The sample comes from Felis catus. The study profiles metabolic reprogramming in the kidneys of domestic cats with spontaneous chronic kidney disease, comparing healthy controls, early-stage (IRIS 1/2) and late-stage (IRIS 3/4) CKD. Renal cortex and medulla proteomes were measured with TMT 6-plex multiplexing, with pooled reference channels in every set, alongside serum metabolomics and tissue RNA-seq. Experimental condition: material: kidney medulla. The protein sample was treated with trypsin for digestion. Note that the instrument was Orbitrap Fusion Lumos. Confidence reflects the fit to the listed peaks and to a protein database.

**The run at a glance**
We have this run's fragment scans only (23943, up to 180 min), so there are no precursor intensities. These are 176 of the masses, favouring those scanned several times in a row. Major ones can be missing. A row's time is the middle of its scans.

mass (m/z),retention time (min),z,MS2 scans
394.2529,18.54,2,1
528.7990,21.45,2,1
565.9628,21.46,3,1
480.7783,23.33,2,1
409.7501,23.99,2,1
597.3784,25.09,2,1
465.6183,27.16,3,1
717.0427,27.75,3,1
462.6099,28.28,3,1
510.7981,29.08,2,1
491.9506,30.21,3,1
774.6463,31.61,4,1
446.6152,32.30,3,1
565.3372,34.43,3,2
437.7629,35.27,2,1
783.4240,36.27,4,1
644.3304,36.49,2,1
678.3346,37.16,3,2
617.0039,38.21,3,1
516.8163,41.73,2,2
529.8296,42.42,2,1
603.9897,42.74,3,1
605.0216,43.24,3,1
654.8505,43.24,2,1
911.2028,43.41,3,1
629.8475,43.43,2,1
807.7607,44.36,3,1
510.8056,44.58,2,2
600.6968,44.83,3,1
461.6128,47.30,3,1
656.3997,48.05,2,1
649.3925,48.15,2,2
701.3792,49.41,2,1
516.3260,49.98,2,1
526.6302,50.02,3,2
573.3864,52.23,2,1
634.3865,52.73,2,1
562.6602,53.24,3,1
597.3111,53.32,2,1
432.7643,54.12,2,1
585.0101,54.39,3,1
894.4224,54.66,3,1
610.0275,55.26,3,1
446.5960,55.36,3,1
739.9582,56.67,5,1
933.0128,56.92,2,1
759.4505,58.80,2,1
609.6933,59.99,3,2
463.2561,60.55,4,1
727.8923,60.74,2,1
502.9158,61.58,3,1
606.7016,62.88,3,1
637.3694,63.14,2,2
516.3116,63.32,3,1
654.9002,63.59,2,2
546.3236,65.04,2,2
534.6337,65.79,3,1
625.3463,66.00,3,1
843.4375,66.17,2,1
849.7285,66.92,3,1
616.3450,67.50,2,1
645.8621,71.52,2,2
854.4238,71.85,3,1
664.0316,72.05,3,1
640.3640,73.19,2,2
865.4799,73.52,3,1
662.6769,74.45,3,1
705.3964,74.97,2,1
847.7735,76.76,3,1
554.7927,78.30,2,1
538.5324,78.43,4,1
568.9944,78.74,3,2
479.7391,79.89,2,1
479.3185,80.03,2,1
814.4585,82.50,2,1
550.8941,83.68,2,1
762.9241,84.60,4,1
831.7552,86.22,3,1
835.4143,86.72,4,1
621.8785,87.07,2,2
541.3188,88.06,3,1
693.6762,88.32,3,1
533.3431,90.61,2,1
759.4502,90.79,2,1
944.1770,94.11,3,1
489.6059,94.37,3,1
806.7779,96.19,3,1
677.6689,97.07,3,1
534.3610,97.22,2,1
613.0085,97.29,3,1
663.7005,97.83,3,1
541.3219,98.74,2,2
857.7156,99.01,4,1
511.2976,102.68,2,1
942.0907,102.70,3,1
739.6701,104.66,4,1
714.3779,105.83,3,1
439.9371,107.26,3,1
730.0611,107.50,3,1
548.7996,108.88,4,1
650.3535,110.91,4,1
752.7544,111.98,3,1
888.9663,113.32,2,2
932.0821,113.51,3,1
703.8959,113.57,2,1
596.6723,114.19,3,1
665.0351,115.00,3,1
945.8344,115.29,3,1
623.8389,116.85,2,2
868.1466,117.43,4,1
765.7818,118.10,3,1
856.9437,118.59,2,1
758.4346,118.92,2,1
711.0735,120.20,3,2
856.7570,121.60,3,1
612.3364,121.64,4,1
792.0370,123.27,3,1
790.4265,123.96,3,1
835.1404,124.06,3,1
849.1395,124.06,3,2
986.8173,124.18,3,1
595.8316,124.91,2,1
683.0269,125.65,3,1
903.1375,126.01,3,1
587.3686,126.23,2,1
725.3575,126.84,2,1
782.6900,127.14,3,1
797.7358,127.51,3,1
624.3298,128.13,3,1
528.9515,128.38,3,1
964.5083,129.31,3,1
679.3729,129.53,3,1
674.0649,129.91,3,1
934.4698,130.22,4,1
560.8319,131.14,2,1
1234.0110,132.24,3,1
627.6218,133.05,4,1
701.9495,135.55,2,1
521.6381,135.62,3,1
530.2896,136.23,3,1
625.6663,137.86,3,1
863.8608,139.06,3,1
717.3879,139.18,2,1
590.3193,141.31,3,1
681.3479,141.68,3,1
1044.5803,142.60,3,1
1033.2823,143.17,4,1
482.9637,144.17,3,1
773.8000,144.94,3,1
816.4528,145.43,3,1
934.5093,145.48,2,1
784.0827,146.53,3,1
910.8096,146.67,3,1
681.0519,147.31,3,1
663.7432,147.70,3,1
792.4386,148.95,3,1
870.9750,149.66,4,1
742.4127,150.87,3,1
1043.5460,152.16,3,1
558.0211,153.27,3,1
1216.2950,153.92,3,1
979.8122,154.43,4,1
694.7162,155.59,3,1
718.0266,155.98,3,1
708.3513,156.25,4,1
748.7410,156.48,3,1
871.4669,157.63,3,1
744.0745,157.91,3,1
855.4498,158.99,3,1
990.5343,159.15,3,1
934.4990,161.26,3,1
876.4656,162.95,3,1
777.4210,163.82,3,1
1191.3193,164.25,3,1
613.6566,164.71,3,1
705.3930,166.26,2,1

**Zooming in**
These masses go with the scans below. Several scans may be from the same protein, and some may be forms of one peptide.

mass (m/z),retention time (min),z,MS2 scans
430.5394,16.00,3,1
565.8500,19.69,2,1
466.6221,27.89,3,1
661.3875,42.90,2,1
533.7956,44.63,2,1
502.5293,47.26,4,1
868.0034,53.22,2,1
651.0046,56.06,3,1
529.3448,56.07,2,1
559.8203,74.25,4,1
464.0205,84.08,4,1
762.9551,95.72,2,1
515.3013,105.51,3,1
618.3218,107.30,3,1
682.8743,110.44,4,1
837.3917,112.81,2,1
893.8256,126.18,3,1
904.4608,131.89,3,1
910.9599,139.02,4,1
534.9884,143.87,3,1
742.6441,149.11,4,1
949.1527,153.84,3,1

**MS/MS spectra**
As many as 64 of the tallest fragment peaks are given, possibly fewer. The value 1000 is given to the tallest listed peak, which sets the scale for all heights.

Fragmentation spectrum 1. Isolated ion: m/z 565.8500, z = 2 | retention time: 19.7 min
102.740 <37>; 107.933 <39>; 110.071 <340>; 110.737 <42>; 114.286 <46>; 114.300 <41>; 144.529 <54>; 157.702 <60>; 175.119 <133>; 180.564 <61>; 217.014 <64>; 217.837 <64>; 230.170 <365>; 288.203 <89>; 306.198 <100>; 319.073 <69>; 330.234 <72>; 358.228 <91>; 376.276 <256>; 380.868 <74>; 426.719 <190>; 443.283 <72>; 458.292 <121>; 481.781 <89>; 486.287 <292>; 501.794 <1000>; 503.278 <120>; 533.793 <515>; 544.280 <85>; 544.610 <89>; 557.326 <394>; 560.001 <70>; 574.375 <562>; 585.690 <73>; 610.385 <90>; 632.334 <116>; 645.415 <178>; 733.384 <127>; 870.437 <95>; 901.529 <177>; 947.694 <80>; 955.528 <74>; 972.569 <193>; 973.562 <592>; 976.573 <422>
Explained peaks: 376.276 y1 +K[TMT6plex], 574.375 y3 +PT, 645.415 y4 +A, 358.228 b2 +[TMT6plex]-GA, 486.287 b3 +Q, 557.326 b4 +A, 330.234 a2, 458.292 a3, 230.170 cleaved tag
Candidate: [TMT6plex]-GAQAPTK[TMT6plex] (high)
Protein: Large ribosomal subunit protein eL29 (RPL29, A0ABI8A1R0)

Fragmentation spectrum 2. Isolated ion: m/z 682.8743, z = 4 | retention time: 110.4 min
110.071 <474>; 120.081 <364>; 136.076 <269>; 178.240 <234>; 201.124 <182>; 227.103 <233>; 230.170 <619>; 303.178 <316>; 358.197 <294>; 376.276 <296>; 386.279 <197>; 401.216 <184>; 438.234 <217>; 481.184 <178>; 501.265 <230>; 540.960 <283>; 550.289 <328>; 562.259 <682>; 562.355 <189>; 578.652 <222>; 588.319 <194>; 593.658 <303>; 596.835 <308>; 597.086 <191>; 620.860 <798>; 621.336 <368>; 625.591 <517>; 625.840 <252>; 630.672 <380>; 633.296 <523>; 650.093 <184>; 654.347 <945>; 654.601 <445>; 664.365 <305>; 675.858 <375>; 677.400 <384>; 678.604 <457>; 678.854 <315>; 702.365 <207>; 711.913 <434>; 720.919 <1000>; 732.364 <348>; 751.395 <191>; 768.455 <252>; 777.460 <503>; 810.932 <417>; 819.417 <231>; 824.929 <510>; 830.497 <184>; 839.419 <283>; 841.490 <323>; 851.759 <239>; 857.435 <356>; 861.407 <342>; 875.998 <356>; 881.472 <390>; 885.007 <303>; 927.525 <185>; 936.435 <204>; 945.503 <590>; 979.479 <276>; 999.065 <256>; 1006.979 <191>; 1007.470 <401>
Explained peaks: 303.178 y3 +GAR, 562.259 y6 +GSD, 633.296 y7 +A, 732.364 y8 +V, 861.407 y9 +E, 386.279 b3++ +[TMT6plex]-ALK[TMT6plex], 620.860 b7++, 677.400 b8++ +L, 720.919 b9++ +S, 777.460 b10++ +L, 841.490 b11++ +Q, 885.007 b12++ +S, 999.065 b14++ +VE, 711.913 b9-H2O++, 768.455 b10-H2O++, 875.998 b12-H2O++, 230.170 cleaved tag
Candidate: [TMT6plex]-ALK[TMT6plex]PPC[Carbamidomethyl]DLSLQSVEVAGSDGAR (very high)
Protein: Long-chain-fatty-acid--CoA ligase (ACSL1, A0ABI7X0R7)

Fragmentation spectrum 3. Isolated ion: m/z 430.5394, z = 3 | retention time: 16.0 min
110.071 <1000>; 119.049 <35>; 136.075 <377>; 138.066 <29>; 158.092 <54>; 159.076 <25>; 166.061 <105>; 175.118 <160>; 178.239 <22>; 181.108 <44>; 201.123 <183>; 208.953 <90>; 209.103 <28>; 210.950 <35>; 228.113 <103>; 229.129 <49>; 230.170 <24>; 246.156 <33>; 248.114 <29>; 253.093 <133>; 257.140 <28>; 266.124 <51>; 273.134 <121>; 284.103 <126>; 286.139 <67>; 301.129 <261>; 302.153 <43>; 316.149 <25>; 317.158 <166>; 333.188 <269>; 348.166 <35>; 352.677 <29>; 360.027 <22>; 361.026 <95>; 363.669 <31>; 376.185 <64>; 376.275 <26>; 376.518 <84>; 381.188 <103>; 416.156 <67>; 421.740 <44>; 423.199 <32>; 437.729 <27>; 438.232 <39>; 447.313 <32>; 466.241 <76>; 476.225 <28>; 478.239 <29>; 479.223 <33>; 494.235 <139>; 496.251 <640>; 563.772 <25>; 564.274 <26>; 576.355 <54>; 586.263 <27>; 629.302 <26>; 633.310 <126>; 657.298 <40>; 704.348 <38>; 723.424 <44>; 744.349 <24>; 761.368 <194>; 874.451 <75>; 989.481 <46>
Explained peaks: 175.118 y1 +R, 246.156 y2 +A, 333.188 y3 +S, 496.251 y4 +Y, 633.310 y5 +H, 317.158 y5++, 704.348 y6 +A, 352.677 y6++, 761.368 y7 +G, 381.188 y7++, 874.451 y8 +L, 437.729 y8++, 989.481 y9 +D, 563.772 y10++ +H, 376.185 y10+++, 301.129 b2 +YH, 416.156 b3 +D, 586.263 b5 +LG, 657.298 b6 +A, 158.092 y1-NH3, 229.129 y2-NH3, 478.239 y4-H2O, 273.134 a2, 629.302 a6, 159.076 internal-SA, 181.108 internal-AH-CO, 209.103 internal-AH, 253.093 internal-HD, 266.124 internal-GAH, 286.139 internal-DLG, 423.199 internal-HDLG, 110.071 immonium H, 136.075 immonium Y, 376.518 y10+++ isotope, 564.274 y10++ isotope
Candidate: YHDLGAHYSAR (very high)
Protein: NADH dehydrogenase [ubiquinone] 1 beta subcomplex subunit 10 (NDUFB10, A0ABI7WCT0)

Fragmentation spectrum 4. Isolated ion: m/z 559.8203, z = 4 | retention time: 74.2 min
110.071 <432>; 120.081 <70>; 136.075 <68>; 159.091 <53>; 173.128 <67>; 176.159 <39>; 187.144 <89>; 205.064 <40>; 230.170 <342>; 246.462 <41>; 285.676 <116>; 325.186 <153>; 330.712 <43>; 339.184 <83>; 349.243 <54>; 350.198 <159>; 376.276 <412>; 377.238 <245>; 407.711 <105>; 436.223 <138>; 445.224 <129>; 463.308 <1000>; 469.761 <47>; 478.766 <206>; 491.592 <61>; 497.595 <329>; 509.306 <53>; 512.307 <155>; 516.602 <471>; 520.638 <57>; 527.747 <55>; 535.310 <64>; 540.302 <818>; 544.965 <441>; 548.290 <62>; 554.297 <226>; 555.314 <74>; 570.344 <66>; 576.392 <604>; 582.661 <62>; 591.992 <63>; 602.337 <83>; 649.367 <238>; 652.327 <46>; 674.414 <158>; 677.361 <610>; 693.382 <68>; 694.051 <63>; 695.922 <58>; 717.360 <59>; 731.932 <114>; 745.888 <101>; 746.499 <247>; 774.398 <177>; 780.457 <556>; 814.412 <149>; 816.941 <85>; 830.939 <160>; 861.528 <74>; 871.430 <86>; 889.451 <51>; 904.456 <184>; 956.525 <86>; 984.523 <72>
Explained peaks: 376.276 y1 +K[TMT6plex], 463.308 y2 +S, 576.392 y3 +L, 746.499 y5 +GL, 861.528 y6 +D, 674.414 y8++ +K[TMT6plex]E, 731.932 y9++ +D, 780.457 y10++ +P, 520.638 y10+++, 377.238 b1 +[TMT6plex]-F, 540.302 b2 +Y, 677.361 b3 +H, 339.184 b3++, 445.224 b5++ +PD, 745.888 b8++ +K[TMT6plex]ED, 497.595 b8+++, 774.398 b9++ +G, 516.602 b9+++, 830.939 b10++ +L, 554.297 b10+++, 591.992 b11+++ +L, 871.430 b5-H2O, 436.223 b5-H2O++, 349.243 a1, 512.307 a2, 649.367 a3, 555.314 prec-H2O++++, 570.344 internal-PDK[TMT6plex], 602.337 internal-DK[TMT6plex]E, 717.360 internal-DK[TMT6plex]ED, 814.412 internal-PDK[TMT6plex]ED, 110.071 immonium H, 120.081 immonium F, 136.075 immonium Y, 230.170 cleaved tag
Candidate: [TMT6plex]-FYHPDK[TMT6plex]EDGLLSK[TMT6plex] (very high)
Protein: Complement C3 (C3, A0ABI8ASK7)

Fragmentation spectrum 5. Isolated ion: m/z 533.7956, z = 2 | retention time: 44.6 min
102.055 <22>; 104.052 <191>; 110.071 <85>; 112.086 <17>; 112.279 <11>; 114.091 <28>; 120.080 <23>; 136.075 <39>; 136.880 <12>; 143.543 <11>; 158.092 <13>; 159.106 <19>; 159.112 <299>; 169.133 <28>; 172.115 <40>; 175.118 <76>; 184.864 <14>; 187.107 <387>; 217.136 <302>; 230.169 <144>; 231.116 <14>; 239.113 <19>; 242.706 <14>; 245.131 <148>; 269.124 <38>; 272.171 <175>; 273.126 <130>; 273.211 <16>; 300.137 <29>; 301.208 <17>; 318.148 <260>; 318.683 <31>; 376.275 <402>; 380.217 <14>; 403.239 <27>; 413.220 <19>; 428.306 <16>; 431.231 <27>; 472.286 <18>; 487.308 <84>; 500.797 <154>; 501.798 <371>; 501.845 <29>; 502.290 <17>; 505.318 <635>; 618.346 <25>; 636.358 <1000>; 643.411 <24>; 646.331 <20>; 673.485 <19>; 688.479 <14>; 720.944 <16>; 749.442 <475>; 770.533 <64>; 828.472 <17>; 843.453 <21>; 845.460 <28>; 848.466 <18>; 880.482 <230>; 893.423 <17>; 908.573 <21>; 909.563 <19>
Explained peaks: 376.275 y1 +K[TMT6plex], 505.318 y2 +E, 636.358 y3 +M, 749.442 y4 +L, 880.482 y5 +M, 187.107 b2 +SV, 318.148 b3 +M, 431.231 b4 +L, 487.308 y2-H2O, 618.346 y3-H2O, 300.137 b3-H2O, 413.220 b4-H2O, 159.112 a2, 403.239 a4, 217.136 internal-ML-CO, 231.116 internal-VM, 245.131 internal-ML, 102.055 immonium E, 104.052 immonium M, 230.169 cleaved tag
Candidate: SVMLMEK[TMT6plex] (very high)
Protein: Complement C3 (C3, A0ABI8ASK7)

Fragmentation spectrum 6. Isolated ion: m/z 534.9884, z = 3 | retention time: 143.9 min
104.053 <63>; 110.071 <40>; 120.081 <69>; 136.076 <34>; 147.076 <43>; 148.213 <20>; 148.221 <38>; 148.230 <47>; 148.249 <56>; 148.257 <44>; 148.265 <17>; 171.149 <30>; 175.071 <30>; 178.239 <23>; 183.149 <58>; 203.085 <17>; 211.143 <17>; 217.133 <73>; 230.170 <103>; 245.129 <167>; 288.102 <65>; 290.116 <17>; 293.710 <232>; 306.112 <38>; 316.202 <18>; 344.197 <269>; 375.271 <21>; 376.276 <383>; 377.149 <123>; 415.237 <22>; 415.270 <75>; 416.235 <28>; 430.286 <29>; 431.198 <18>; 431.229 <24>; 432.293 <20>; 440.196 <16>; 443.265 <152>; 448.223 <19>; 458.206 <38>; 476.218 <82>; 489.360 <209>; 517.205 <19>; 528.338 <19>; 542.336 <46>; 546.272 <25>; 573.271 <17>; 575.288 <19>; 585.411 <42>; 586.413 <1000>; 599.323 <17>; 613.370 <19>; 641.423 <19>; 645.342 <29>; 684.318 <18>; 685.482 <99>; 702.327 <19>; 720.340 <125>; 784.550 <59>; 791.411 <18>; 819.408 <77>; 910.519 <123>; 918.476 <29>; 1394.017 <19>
Explained peaks: 376.276 y1 +K[TMT6plex], 489.360 y2 +L, 586.413 y3 +P, 293.710 y3++, 685.482 y4 +V, 784.550 y5 +V, 175.071 b2 +SS, 306.112 b3 +M, 377.149 b4 +A, 476.218 b5 +V, 573.271 b6 +P, 720.340 b7 +F, 819.408 b8 +V, 918.476 b9 +V, 288.102 b3-H2O, 458.206 b5-H2O, 702.327 b7-H2O, 147.076 a2, 448.223 a5, 791.411 a8, 183.149 internal-PL-CO, 203.085 internal-MA, 211.143 internal-PL, 217.133 internal-PF-CO, 245.129 internal-PF, 290.116 internal-SMA, 344.197 internal-VPF, 415.237 internal-AVPF, 443.265 internal-VPFV, 542.336 internal-PFVVV, 104.053 immonium M, 120.081 immonium F, 230.170 cleaved tag
Candidate: SSMAVPFVVVPLK[TMT6plex] (very high)
Protein: Complement C3 (C3, A0ABI8ASK7)

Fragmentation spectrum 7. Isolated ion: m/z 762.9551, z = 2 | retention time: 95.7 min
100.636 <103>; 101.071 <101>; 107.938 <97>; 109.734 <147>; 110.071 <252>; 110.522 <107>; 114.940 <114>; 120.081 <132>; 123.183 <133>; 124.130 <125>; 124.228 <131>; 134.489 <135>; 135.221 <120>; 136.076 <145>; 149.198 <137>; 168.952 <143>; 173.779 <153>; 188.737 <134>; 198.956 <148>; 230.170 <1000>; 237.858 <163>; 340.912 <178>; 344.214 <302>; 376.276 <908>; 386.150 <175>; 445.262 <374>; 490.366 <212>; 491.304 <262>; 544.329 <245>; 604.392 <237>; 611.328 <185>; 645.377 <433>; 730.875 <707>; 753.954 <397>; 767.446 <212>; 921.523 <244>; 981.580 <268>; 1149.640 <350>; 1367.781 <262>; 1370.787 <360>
Explained peaks: 376.276 y1 +K[TMT6plex], 491.304 y2 +D, 604.392 y3 +L, 767.446 y4 +Y, 981.580 y6 +TI, 344.214 b1 +[TMT6plex]-N, 445.262 b2 +T, 544.329 b3 +V, 645.377 b4 +T, 921.523 b6 +IY, 1149.640 b8 +LD, 753.954 prec-H2O++, 136.076 immonium Y, 230.170 cleaved tag
Candidate: [TMT6plex]-NTVTIYLDK[TMT6plex] (very high)
Protein: Complement C3 (C3, A0ABI8ASK7)

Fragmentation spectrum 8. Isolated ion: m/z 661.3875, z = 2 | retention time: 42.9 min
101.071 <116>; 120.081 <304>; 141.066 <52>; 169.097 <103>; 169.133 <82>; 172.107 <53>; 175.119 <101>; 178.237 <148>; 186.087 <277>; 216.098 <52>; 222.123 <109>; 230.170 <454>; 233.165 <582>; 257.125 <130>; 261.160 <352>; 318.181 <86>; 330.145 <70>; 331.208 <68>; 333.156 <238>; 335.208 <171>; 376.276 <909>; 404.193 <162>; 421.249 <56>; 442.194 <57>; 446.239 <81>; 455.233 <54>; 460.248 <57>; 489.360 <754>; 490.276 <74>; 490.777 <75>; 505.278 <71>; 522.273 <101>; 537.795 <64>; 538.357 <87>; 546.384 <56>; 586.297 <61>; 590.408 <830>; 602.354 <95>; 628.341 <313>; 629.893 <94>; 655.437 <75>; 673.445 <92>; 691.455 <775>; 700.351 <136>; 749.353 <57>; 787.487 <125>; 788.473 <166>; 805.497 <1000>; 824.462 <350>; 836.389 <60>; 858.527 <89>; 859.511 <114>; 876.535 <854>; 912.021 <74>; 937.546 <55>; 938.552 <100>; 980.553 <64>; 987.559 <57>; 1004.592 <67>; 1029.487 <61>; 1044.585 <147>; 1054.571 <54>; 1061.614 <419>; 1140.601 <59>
Explained peaks: 376.276 y1 +K[TMT6plex], 489.360 y2 +L, 590.408 y3 +T, 691.455 y4 +T, 805.497 y5 +N, 876.535 y6 +A, 1004.592 y7 +Q, 1061.614 y8 +G, 261.160 b2 +IF, 318.181 b3 +G, 446.239 b4 +Q, 673.445 y4-H2O, 787.487 y5-H2O, 788.473 y5-NH3, 858.527 y6-H2O, 859.511 y6-NH3, 987.559 y7-NH3, 1044.585 y8-NH3, 233.165 a2, 186.087 internal-GQ, 216.098 internal-NT, 257.125 internal-GQA, 333.156 internal-FGQ, 404.193 internal-FGQA, 101.071 immonium Q, 120.081 immonium F, 230.170 cleaved tag
Candidate: IFGQANTTLK[TMT6plex] (very high)
Protein: Long-chain-fatty-acid--CoA ligase (ACSL1, A0ABI7X0R7)

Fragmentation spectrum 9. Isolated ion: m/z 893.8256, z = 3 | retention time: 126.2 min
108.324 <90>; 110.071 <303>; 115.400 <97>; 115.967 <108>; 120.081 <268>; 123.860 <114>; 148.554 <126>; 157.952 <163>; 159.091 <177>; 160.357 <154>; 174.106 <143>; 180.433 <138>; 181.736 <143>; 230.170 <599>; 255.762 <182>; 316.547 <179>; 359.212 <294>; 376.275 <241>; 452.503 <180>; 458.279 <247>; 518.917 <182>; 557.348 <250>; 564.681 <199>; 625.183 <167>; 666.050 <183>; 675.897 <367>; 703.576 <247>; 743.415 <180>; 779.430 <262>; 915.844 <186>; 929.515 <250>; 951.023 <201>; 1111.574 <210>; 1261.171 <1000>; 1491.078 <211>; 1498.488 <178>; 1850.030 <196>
Explained peaks: 376.275 y1 +K[TMT6plex], 779.430 y5, 675.897 y8++ +VK[TMT6plex]D, 1850.030 y12, 359.212 b1 +[TMT6plex]-E, 458.279 b2 +V, 557.348 b3 +V, 743.415 b5 +AD, 929.515 b7 +SV, 951.023 b13++, 159.091 immonium W, 230.170 cleaved tag
Candidate: [TMT6plex]-EVVADSVWVDVK[TMT6plex]DSC[Carbamidomethyl]VGK[TMT6plex] (very high)
Protein: Complement C3 (C3, A0ABI8ASK7)

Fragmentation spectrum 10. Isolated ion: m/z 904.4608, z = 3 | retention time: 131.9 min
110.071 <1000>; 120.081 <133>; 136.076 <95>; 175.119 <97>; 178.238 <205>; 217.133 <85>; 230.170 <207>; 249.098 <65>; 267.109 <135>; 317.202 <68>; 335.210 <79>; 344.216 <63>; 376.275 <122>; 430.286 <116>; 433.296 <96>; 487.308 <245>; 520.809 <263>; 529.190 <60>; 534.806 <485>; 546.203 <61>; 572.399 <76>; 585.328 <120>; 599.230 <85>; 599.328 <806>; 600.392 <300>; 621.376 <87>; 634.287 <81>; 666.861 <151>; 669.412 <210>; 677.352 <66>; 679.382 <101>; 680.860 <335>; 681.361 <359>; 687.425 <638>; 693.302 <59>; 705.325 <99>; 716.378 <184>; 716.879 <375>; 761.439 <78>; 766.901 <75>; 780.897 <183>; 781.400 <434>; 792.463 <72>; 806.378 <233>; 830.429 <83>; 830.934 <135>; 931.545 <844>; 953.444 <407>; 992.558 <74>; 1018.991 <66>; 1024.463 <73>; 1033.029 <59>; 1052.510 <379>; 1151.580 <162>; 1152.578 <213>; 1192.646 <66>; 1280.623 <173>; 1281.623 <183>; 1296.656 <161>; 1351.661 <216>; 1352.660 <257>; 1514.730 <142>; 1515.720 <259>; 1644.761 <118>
Explained peaks: 175.119 y1 +R, 634.287 y6, 705.325 y7 +A, 806.378 y8 +T, 953.444 y9 +F, 1052.510 y10 +V, 1151.580 y11 +V, 1280.623 y12 +E, 1351.661 y13 +A, 1514.730 y14 +Y, 317.202 b1 +[TMT6plex]-S, 430.286 b2 +L, 487.308 b3 +G, 600.392 b4 +I, 687.425 b5 +S, 931.545 b7 +PF, 534.806 b8++ +H, 599.328 b9++ +E, 680.860 b10++ +Y, 716.378 b11++ +A, 780.897 b12++ +E, 830.429 b13++ +V, 669.412 b5-H2O, 572.399 a4, 249.098 internal-HE-H2O, 267.109 internal-HE, 110.071 immonium H, 120.081 immonium F, 136.076 immonium Y, 230.170 cleaved tag, 681.361 b10++ isotope, 830.934 b13++ isotope, 1152.578 y11 isotope, 1281.623 y12 isotope, 1352.660 y13 isotope
Candidate: [TMT6plex]-SLGISPFHEYAEVVFTANNSGSR (very high)
Protein: Transthyretin (TTR, M3WEV9)

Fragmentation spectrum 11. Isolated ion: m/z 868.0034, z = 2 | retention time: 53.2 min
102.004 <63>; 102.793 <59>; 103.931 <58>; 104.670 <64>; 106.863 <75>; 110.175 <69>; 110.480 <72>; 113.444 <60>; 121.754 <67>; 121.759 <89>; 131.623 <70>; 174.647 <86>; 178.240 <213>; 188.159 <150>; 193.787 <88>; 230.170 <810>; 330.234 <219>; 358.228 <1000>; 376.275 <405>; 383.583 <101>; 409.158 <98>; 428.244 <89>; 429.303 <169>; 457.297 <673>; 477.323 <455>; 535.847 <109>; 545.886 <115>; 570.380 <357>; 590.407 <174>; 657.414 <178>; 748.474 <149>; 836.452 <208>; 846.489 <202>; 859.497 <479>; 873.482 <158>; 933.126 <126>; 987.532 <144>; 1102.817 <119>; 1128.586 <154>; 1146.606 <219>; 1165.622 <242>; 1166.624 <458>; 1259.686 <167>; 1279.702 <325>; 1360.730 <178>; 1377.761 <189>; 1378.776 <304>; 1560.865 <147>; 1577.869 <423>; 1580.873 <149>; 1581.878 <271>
Explained peaks: 376.275 y1 +K[TMT6plex], 477.323 y2 +T, 590.407 y3 +L, 748.474 y5 +SA, 1165.622 y9, 358.228 b1 +[TMT6plex]-Q, 457.297 b2 +V, 570.380 b3 +L, 657.414 b4 +S, 873.482 b6 +SE, 987.532 b7 +N, 330.234 a1, 429.303 a2, 859.497 prec-NH3++, 230.170 cleaved tag
Candidate: [TMT6plex]-QVLSSENSALTK[TMT6plex] (very high)
Protein: Complement C3 (C3, A0ABI8ASK7)

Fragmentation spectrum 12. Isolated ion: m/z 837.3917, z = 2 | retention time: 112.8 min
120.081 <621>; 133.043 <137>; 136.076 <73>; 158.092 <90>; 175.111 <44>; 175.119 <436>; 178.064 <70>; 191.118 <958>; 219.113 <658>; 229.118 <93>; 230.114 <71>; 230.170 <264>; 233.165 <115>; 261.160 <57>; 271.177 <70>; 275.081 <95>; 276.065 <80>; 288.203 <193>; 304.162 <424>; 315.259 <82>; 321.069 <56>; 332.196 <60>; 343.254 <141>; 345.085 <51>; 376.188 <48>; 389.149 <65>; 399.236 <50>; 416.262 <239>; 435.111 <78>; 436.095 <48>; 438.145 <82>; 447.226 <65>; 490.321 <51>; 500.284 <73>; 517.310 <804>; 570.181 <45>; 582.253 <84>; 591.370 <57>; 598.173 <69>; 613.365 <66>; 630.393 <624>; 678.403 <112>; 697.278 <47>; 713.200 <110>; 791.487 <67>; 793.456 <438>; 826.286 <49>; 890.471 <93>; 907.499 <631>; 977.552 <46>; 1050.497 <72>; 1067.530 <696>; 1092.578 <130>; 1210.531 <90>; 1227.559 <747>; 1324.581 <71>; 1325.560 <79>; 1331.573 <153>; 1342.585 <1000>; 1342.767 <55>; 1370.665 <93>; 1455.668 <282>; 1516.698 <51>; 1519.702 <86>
Explained peaks: 175.119 y1 +R, 288.203 y2 +L, 416.262 y3 +Q, 517.310 y4 +T, 630.393 y5 +I, 793.456 y6 +Y, 907.499 y7 +N, 1067.530 y8 +C[Carbamidomethyl], 1227.559 y9 +C[Carbamidomethyl], 1342.585 y10 +D, 1455.668 y11 +L, 219.113 b2 +AF, 332.196 b3 +L, 447.226 b4 +D, 158.092 y1-NH3, 271.177 y2-NH3, 399.236 y3-NH3, 500.284 y4-NH3, 613.365 y5-NH3, 890.471 y7-NH3, 1050.497 y8-NH3, 1210.531 y9-NH3, 1324.581 y10-H2O, 1325.560 y10-NH3, 191.118 a2, 229.118 internal-LD, 230.114 internal-TQ, 233.165 internal-FL-CO, 261.160 internal-FL, 275.081 internal-C[Carbamidomethyl]N, 276.065 internal-DC[Carbamidomethyl], 321.069 internal-C[Carbamidomethyl]C[Carbamidomethyl], 376.188 internal-FLD, 389.149 internal-LDC[Carbamidomethyl], 435.111 internal-C[Carbamidomethyl]C[Carbamidomethyl]N, 436.095 internal-DC[Carbamidomethyl]C[Carbamidomethyl], 438.145 internal-C[Carbamidomethyl]NY, 598.173 internal-C[Carbamidomethyl]C[Carbamidomethyl]NY, 120.081 immonium F, 133.043 immonium C(cam), 136.076 immonium Y
Candidate: AFLDC[Carbamidomethyl]C[Carbamidomethyl]NYITQLR (very high)
Protein: Complement C3 (C3, A0ABI8ASK7)

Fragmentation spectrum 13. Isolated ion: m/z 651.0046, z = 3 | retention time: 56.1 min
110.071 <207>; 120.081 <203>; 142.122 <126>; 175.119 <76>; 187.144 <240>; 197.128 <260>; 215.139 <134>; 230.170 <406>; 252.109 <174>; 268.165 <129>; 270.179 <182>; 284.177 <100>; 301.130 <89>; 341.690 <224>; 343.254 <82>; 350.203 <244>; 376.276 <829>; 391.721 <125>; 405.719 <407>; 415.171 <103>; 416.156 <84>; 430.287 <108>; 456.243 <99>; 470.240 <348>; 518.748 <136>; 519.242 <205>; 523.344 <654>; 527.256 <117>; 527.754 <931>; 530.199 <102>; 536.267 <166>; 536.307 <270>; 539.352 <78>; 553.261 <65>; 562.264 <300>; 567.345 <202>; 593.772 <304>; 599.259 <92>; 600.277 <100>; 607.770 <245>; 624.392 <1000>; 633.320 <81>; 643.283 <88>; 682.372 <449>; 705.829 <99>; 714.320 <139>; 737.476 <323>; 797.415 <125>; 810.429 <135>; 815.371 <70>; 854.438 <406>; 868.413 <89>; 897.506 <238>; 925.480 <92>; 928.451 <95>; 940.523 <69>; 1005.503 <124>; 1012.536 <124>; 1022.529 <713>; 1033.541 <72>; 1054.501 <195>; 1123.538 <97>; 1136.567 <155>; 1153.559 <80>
Explained peaks: 376.276 y1 +K[TMT6plex], 523.344 y2 +F, 624.392 y3 +T, 737.476 y4 +L, 897.506 y5 +C[Carbamidomethyl], 1012.536 y6 +D, 343.254 b1 +[TMT6plex]-I, 430.287 b2 +S, 567.345 b3 +H, 284.177 b3++, 682.372 b4 +D, 341.690 b4++, 810.429 b5 +Q, 405.719 b5++, 470.240 b6++ +E, 1054.501 b7 +D, 527.754 b7++, 607.770 b8++ +C[Carbamidomethyl], 518.748 b7-H2O++, 519.242 b7-NH3++, 599.259 b8-NH3++, 705.829 b10-H2O++, 539.352 a3, 187.144 internal-LT-CO, 197.128 internal-LT-H2O, 215.139 internal-LT, 110.071 immonium H, 120.081 immonium F, 230.170 cleaved tag
Candidate: [TMT6plex]-ISHDQEDC[Carbamidomethyl]LTFK[TMT6plex] (very high)
Protein: Complement C3 (C3, A0ABI8ASK7)

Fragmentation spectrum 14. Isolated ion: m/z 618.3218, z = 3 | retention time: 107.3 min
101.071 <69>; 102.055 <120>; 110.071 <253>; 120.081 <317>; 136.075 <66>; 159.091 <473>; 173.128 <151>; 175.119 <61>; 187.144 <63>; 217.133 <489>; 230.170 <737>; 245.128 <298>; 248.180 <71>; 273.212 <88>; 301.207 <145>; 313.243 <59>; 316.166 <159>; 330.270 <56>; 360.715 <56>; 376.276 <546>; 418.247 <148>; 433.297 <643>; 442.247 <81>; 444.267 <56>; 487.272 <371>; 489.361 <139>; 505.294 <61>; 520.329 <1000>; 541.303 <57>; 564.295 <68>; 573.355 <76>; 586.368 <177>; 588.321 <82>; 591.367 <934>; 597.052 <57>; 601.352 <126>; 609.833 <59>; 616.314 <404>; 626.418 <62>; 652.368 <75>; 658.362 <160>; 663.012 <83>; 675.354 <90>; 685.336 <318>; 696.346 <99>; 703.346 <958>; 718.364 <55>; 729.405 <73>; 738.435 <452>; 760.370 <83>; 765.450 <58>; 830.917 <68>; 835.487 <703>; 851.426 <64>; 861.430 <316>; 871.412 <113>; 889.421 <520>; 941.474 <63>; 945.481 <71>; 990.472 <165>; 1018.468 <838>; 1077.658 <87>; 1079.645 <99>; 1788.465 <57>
Explained peaks: 376.276 y1 +K[TMT6plex], 433.297 y2 +G, 520.329 y3 +S, 591.367 y4 +A, 738.435 y5 +F, 835.487 y6 +P, 418.247 y6++, 301.207 b1 +[TMT6plex]-A, 487.272 b3 +AD, 616.314 b4 +E, 703.346 b5 +S, 889.421 b6 +W, 1018.468 b7 +E, 573.355 y4-H2O, 360.715 y5-H2O++, 685.336 b5-H2O, 871.412 b6-H2O, 273.212 a1, 588.321 a4, 675.354 a5, 861.430 a6, 990.472 a7, 217.133 internal-PF-CO, 245.128 internal-PF, 316.166 internal-PFA, 102.055 immonium E, 120.081 immonium F, 159.091 immonium W, 230.170 cleaved tag
Candidate: [TMT6plex]-AADESWEPFASGK[TMT6plex] (very high)
Protein: Transthyretin (TTR, M3WEV9)

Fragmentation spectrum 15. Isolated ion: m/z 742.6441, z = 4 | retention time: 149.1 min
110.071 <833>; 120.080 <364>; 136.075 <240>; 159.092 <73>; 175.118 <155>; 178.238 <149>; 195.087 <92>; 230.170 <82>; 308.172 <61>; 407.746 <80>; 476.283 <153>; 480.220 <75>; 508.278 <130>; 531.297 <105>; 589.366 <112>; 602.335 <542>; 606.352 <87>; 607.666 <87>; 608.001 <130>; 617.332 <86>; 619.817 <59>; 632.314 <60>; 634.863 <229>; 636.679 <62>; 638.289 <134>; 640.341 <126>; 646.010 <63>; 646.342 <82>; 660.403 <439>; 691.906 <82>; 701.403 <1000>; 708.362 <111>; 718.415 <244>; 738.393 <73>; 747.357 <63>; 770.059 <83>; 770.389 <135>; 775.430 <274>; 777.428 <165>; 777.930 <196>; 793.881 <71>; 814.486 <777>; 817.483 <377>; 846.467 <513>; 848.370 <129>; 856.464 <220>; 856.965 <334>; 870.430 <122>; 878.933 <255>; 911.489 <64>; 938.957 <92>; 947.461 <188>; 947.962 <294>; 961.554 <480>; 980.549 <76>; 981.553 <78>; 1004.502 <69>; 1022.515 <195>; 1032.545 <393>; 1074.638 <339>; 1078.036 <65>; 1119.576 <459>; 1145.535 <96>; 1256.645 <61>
Explained peaks: 175.118 y1 +R, 476.283 y4 +STI, 589.366 y5 +L, 660.403 y6 +A, 775.430 y7 +D, 846.467 y8 +A, 1032.545 y9 +W, 1119.576 y10 +S, 1256.645 y11 +H, 793.881 y15++, 878.933 y17++ +GL, 947.461 y18++ +H, 531.297 b3 +[TMT6plex]-ETA, 602.335 b4 +A, 701.403 b5 +V, 814.486 b6 +I, 961.554 b7 +F, 1074.638 b8 +L, 606.352 b9++ +H, 634.863 b10++ +G, 777.428 b13++ +LGD, 856.464 b15++ +TG, 646.010 b17+++ +HS, 770.059 b20+++ +WAD, 619.817 y11-H2O++, 938.957 y18-NH3++, 738.393 prec-NH3++++, 195.087 internal-HG, 308.172 internal-LHG, 110.071 immonium H, 120.080 immonium F, 159.092 immonium W, 230.170 cleaved tag, 646.342 b17+++ isotope, 770.389 b20+++ isotope, 777.930 b13++ isotope, 856.965 b15++ isotope, 947.962 y18++ isotope
Candidate: [TMT6plex]-ETAAVIFLHGLGDTGHSWADALSTIR (very high)
Protein: palmitoyl-protein hydrolase (LYPLA2, A0ABI8AN39)

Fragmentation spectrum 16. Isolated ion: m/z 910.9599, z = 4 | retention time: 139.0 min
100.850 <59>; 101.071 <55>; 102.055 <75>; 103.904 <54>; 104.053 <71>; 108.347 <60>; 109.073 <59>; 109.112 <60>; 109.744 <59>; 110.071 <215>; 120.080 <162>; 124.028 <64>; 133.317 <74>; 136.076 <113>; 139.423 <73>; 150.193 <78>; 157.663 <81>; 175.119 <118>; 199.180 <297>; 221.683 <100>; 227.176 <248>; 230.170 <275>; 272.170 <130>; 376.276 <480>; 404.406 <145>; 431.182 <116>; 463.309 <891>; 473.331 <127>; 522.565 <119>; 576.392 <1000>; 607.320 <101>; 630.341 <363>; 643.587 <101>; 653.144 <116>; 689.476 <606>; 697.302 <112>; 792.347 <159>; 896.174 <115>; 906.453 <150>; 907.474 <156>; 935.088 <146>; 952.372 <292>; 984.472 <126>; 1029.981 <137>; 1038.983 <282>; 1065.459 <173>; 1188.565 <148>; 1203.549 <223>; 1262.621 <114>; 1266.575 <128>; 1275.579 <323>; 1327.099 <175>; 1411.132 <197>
Explained peaks: 376.276 y1 +K[TMT6plex], 463.309 y2 +S, 576.392 y3 +I, 689.476 y4 +L, 792.347 b5, 952.372 b6 +C[Carbamidomethyl], 1065.459 b7 +L, 1038.983 b16++, 1203.549 b21++, 1275.579 b23++ +SG, 1029.981 b16-H2O++, 1266.575 b23-H2O++, 1411.132 b26-H2O++, 906.453 prec-H2O++++, 199.180 internal-LL-CO, 227.176 internal-LL, 101.071 immonium Q, 102.055 immonium E, 104.053 immonium M, 110.071 immonium H, 120.080 immonium F, 230.170 cleaved tag
Candidate: [TMT6plex]-AESC[Carbamidomethyl]DC[Carbamidomethyl]LQGFQLTHSLGGGTGSGMGTLLISK[TMT6plex] (high)
Protein: Tubulin beta chain (TUBB4B, A0ABI8AL25)

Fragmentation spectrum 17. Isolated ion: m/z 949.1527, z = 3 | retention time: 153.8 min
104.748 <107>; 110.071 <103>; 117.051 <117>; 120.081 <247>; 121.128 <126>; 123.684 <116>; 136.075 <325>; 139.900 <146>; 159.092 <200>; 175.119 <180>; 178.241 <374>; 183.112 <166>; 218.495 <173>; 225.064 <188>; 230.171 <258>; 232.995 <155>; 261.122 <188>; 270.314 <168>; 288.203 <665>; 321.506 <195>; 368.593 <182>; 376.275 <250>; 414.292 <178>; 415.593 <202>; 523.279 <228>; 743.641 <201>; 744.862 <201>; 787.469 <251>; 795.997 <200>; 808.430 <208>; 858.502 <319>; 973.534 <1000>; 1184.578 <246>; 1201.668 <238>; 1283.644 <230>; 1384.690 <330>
Explained peaks: 175.119 y1 +R, 288.203 y2 +L, 1184.578 y9, 1283.644 y10 +V, 1384.690 y11 +T, 787.469 b5, 858.502 b6 +A, 973.534 b7 +D, 261.122 internal-PY, 120.081 immonium F, 136.075 immonium Y, 230.171 cleaved tag
Candidate: K[TMT6plex]GIC[Carbamidomethyl]VADPYEVTVMQDFFIDLR (moderate) / [TMT6plex]-KGIC[Carbamidomethyl]VADPYEVTVMQDFFIDLR (very low)
Protein: Complement C3 (C3, A0ABI8ASK7)

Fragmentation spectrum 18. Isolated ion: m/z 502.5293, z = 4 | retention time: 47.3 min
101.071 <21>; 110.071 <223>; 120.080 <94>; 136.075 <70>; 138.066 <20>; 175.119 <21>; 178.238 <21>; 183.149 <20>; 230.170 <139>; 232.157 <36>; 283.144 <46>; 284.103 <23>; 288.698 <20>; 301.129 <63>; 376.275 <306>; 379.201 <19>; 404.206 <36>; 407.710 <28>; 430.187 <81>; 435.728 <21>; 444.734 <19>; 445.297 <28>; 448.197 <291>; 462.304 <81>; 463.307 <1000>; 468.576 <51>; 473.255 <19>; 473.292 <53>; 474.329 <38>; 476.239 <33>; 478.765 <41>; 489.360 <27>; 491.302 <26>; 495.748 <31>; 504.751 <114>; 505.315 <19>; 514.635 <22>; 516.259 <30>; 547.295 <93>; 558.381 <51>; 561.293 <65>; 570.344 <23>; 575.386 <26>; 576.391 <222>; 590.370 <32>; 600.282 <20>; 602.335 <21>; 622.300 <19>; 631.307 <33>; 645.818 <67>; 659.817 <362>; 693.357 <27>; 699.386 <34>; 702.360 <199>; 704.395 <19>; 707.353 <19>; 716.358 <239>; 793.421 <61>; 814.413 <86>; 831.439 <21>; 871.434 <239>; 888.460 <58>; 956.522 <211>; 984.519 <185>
Compared with scan 4, this peptide measures about 229.16 Da lighter. Recurring here: that scan's y1, y2 and y3. Shifted by that mass, divided by the ion's charge: scan 4's b3 to 448.197, b8++ to 631.307, b9++ to 659.817, b10++ to 716.358.
Explained peaks: 376.275 y1 +K[TMT6plex], 463.307 y2 +S, 232.157 y2++, 576.391 y3 +L, 288.698 y3++, 448.197 b3 +FYH, 631.307 b8++, 659.817 b9++ +G, 716.358 b10++ +L, 445.297 y2-H2O, 558.381 y3-H2O, 430.187 b3-H2O, 622.300 b8-H2O++, 707.353 b10-H2O++, 283.144 a2, 301.129 internal-YH, 473.292 internal-DK[TMT6plex], 570.344 internal-PDK[TMT6plex], 602.335 internal-DK[TMT6plex]E, 699.386 internal-PDK[TMT6plex]E, 814.413 internal-PDK[TMT6plex]ED, 871.434 internal-PDK[TMT6plex]EDG, 110.071 immonium H, 120.080 immonium F, 136.075 immonium Y, 230.170 cleaved tag
Candidate: FYHPDK[TMT6plex]EDGLLSK[TMT6plex] (very high)
Protein: Complement C3 (C3, A0ABI8ASK7)

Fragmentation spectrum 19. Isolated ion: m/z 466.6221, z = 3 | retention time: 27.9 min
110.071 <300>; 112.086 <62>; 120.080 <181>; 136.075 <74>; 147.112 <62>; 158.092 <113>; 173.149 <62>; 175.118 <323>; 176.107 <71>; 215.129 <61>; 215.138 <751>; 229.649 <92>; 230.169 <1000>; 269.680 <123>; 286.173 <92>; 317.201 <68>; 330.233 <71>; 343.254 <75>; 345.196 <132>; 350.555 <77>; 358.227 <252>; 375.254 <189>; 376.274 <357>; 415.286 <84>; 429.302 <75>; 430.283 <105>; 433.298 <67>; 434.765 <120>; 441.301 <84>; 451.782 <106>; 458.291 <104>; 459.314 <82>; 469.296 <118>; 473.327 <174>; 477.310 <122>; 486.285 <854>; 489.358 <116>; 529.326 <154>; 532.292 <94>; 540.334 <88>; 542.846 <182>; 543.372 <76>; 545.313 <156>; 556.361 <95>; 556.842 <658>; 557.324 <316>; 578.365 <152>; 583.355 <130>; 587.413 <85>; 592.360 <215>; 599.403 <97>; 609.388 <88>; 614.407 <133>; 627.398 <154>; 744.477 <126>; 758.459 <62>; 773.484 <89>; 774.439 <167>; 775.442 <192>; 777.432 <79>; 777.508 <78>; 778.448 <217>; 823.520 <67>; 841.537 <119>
Compared with scan 1, this peptide measures about 267.16 Da heavier. The peaks in common include scan 1's b2, b3 and b4. Moved by the same mass: scan 1's y3 to 841.537 (y6 here).
Explained peaks: 215.138 y2 +PV, 286.173 y3 +A, 744.477 y5 +TK[TMT6plex], 841.537 y6 +P, 358.227 b2 +[TMT6plex]-GA, 486.285 b3 +Q, 557.324 b4 +A, 556.842 b7++ +PTK[TMT6plex], 592.360 b8++ +A, 823.520 y6-H2O, 583.355 b8-H2O++, 330.233 a2, 458.291 a3, 529.326 a4, 556.361 internal-PTK[TMT6plex], 627.398 internal-APTK[TMT6plex], 230.169 cleaved tag
Candidate: [TMT6plex]-GAQAPTK[TMT6plex]APV (very high)
Protein: Large ribosomal subunit protein eL29 (RPL29, A0ABI8A1R0)

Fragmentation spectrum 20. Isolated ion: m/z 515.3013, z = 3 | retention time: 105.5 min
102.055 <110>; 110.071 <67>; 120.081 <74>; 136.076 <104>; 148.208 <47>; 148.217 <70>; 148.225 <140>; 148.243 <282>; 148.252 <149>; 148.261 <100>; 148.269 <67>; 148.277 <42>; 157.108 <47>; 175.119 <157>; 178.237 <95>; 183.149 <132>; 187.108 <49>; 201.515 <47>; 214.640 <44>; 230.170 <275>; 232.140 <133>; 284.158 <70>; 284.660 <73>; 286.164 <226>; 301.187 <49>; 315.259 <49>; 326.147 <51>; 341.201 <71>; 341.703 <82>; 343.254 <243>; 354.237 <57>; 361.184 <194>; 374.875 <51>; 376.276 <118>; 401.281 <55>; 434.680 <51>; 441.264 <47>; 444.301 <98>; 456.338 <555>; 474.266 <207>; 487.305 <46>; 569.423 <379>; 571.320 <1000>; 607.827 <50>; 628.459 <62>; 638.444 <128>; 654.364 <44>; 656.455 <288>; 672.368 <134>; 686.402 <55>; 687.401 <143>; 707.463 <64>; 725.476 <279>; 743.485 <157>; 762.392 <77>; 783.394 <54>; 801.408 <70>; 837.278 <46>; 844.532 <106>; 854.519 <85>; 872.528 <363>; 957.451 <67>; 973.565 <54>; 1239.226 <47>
Explained peaks: 175.119 y1 +R, 232.140 y2 +G, 361.184 y3 +E, 474.266 y4 +I, 571.320 y5 +P, 286.164 y5++, 672.368 y6 +T, 801.408 y7 +E, 343.254 b1 +[TMT6plex]-L, 456.338 b2 +L, 569.423 b3 +L, 656.455 b4 +S, 743.485 b5 +S, 872.528 b6 +E, 157.108 y1-H2O, 783.394 y7-H2O, 638.444 b4-H2O, 725.476 b5-H2O, 854.519 b6-H2O, 315.259 a1, 628.459 a4, 844.532 a6, 102.055 immonium E, 230.170 cleaved tag
Candidate: [TMT6plex]-LLLSSETPIEGR (very high)
Protein: Adipocyte plasma membrane-associated protein (APMAP, A0ABI7VY13)

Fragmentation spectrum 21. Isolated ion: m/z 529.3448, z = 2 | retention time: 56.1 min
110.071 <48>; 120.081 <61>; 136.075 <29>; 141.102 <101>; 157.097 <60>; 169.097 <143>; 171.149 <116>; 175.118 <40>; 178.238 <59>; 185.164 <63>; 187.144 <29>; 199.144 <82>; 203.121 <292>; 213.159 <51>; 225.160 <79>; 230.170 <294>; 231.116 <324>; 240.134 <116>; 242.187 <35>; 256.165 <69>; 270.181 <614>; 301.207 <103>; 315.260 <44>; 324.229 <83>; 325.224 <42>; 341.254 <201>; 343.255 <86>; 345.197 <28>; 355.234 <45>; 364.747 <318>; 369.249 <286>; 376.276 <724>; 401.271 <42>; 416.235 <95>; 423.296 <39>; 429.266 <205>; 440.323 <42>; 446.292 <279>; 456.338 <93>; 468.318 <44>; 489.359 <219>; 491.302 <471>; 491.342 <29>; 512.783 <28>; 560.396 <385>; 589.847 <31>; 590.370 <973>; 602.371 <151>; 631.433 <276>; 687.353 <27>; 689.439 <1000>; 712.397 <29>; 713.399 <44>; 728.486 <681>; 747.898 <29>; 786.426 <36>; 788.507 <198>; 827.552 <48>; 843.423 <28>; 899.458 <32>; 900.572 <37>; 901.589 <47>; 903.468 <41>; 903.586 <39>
Explained peaks: 376.276 y1 +K[TMT6plex], 491.302 y2 +D, 590.370 y3 +V, 689.439 y4 +V, 788.507 y5 +V, 901.589 y6 +L, 157.097 b2 +VG, 270.181 b3 +L, 369.249 b4 +V, 468.318 b5 +V, 242.187 a3, 341.254 a4, 440.323 a5, 171.149 internal-VV-CO, 185.164 internal-LV-CO, 199.144 internal-VV, 213.159 internal-LV, 230.170 cleaved tag
Candidate: VGLVVVDK[TMT6plex] (very high)
Protein: Complement C3 (C3, A0ABI8ASK7)

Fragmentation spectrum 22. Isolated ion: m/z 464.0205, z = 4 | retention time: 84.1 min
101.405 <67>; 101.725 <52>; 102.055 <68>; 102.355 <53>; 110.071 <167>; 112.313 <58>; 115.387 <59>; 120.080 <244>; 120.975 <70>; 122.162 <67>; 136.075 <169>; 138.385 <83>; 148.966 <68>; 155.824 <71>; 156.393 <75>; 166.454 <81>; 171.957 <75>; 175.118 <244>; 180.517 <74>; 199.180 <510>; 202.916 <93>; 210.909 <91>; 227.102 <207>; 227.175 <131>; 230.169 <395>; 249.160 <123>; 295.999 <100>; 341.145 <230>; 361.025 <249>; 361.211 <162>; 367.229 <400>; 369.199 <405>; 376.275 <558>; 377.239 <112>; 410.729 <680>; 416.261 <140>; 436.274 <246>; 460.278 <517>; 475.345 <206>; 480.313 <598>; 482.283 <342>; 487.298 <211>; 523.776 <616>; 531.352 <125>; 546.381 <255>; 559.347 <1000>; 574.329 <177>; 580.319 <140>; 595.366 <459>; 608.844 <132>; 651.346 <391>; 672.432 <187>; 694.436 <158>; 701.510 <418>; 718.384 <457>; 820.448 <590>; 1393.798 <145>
Explained peaks: 175.118 y1 +R, 369.199 y3 +GH, 482.283 y4 +L, 595.366 y5 +L, 694.436 y6 +V, 367.229 b1 +[TMT6plex]-H, 480.313 b2 +L, 820.448 b6, 410.729 b6++, 523.776 b8++ +PE, 580.319 b9++ +L, 199.180 internal-LL-CO, 227.102 internal-PE, 227.175 internal-LL, 341.145 internal-PGAD, 102.055 immonium E, 110.071 immonium H, 230.169 cleaved tag
Candidate: [TMT6plex]-HLPGADPELVLLGHR (very high)
Protein: Selenoprotein M (SELENOM, A0ABI7ZNA0)

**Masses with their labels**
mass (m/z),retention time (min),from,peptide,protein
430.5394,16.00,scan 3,YHDLGAHYSAR,NDUFB10
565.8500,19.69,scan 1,[TMT6plex]-GAQAPTK[TMT6plex],RPL29
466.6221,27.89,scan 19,[TMT6plex]-GAQAPTK[TMT6plex]APV,RPL29
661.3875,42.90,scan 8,IFGQANTTLK[TMT6plex],ACSL1
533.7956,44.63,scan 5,SVMLMEK[TMT6plex],Complement C3 (A0ABI8ASK7)
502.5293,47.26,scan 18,FYHPDK[TMT6plex]EDGLLSK[TMT6plex],Complement C3 (A0ABI8ASK7)
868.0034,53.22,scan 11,[TMT6plex]-QVLSSENSALTK[TMT6plex],Complement C3 (A0ABI8ASK7)
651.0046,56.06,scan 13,[TMT6plex]-ISHDQEDC[Carbamidomethyl]LTFK[TMT6plex],Complement C3 (A0ABI8ASK7)
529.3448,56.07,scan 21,VGLVVVDK[TMT6plex],Complement C3 (A0ABI8ASK7)
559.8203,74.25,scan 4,[TMT6plex]-FYHPDK[TMT6plex]EDGLLSK[TMT6plex],Complement C3 (A0ABI8ASK7)
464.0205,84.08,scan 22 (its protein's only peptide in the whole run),[TMT6plex]-HLPGADPELVLLGHR,SELENOM (rests on one peptide)
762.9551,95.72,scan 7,[TMT6plex]-NTVTIYLDK[TMT6plex],Complement C3 (A0ABI8ASK7)
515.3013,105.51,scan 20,[TMT6plex]-LLLSSETPIEGR,APMAP
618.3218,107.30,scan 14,[TMT6plex]-AADESWEPFASGK[TMT6plex],TTR
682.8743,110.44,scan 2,[TMT6plex]-ALK[TMT6plex]PPC[Carbamidomethyl]DLSLQSVEVAGSDGAR,ACSL1
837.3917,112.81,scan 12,AFLDC[Carbamidomethyl]C[Carbamidomethyl]NYITQLR,Complement C3 (A0ABI8ASK7)
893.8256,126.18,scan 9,[TMT6plex]-EVVADSVWVDVK[TMT6plex]DSC[Carbamidomethyl]VGK[TMT6plex],Complement C3 (A0ABI8ASK7)
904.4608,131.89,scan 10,[TMT6plex]-SLGISPFHEYAEVVFTANNSGSR,TTR
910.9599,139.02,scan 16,[TMT6plex]-AESC[Carbamidomethyl]DC[Carbamidomethyl]LQGFQLTHSLGGGTGSGMGTLLISK[TMT6plex],TUBB4B
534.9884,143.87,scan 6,SSMAVPFVVVPLK[TMT6plex],Complement C3 (A0ABI8ASK7)
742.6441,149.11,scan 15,[TMT6plex]-ETAAVIFLHGLGDTGHSWADALSTIR,LYPLA2
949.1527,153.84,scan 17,K[TMT6plex]GIC[Carbamidomethyl]VADPYEVTVMQDFFIDLR (site uncertain),Complement C3 (A0ABI8ASK7)

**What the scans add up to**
- Scans 1 and 19: 2 peptides of Large ribosomal subunit protein eL29 (RPL29, A0ABI8A1R0). These scans cover residues 239-248 of its 248 residues.
- Scans 2 and 8: 2 peptides of Long-chain-fatty-acid--CoA ligase (ACSL1, A0ABI7X0R7). These scans cover residues 50-71 and 403-412 of its 724 residues.
- Scans 4, 5, 6, 7, 9, 11, 12, 13, 17, 18 and 21: 10 peptides of Complement C3 (C3, A0ABI8ASK7). These scans cover residues 68-79, 546-563, 594-601, 673-679, 724-736, 814-835, 893-905, 1520-1540 and 1570-1582 of its 1741 residues.
- Scans 10 and 14: 2 peptides of Transthyretin (TTR, M3WEV9). These scans cover residues 55-67 and 100-122 of its 146 residues.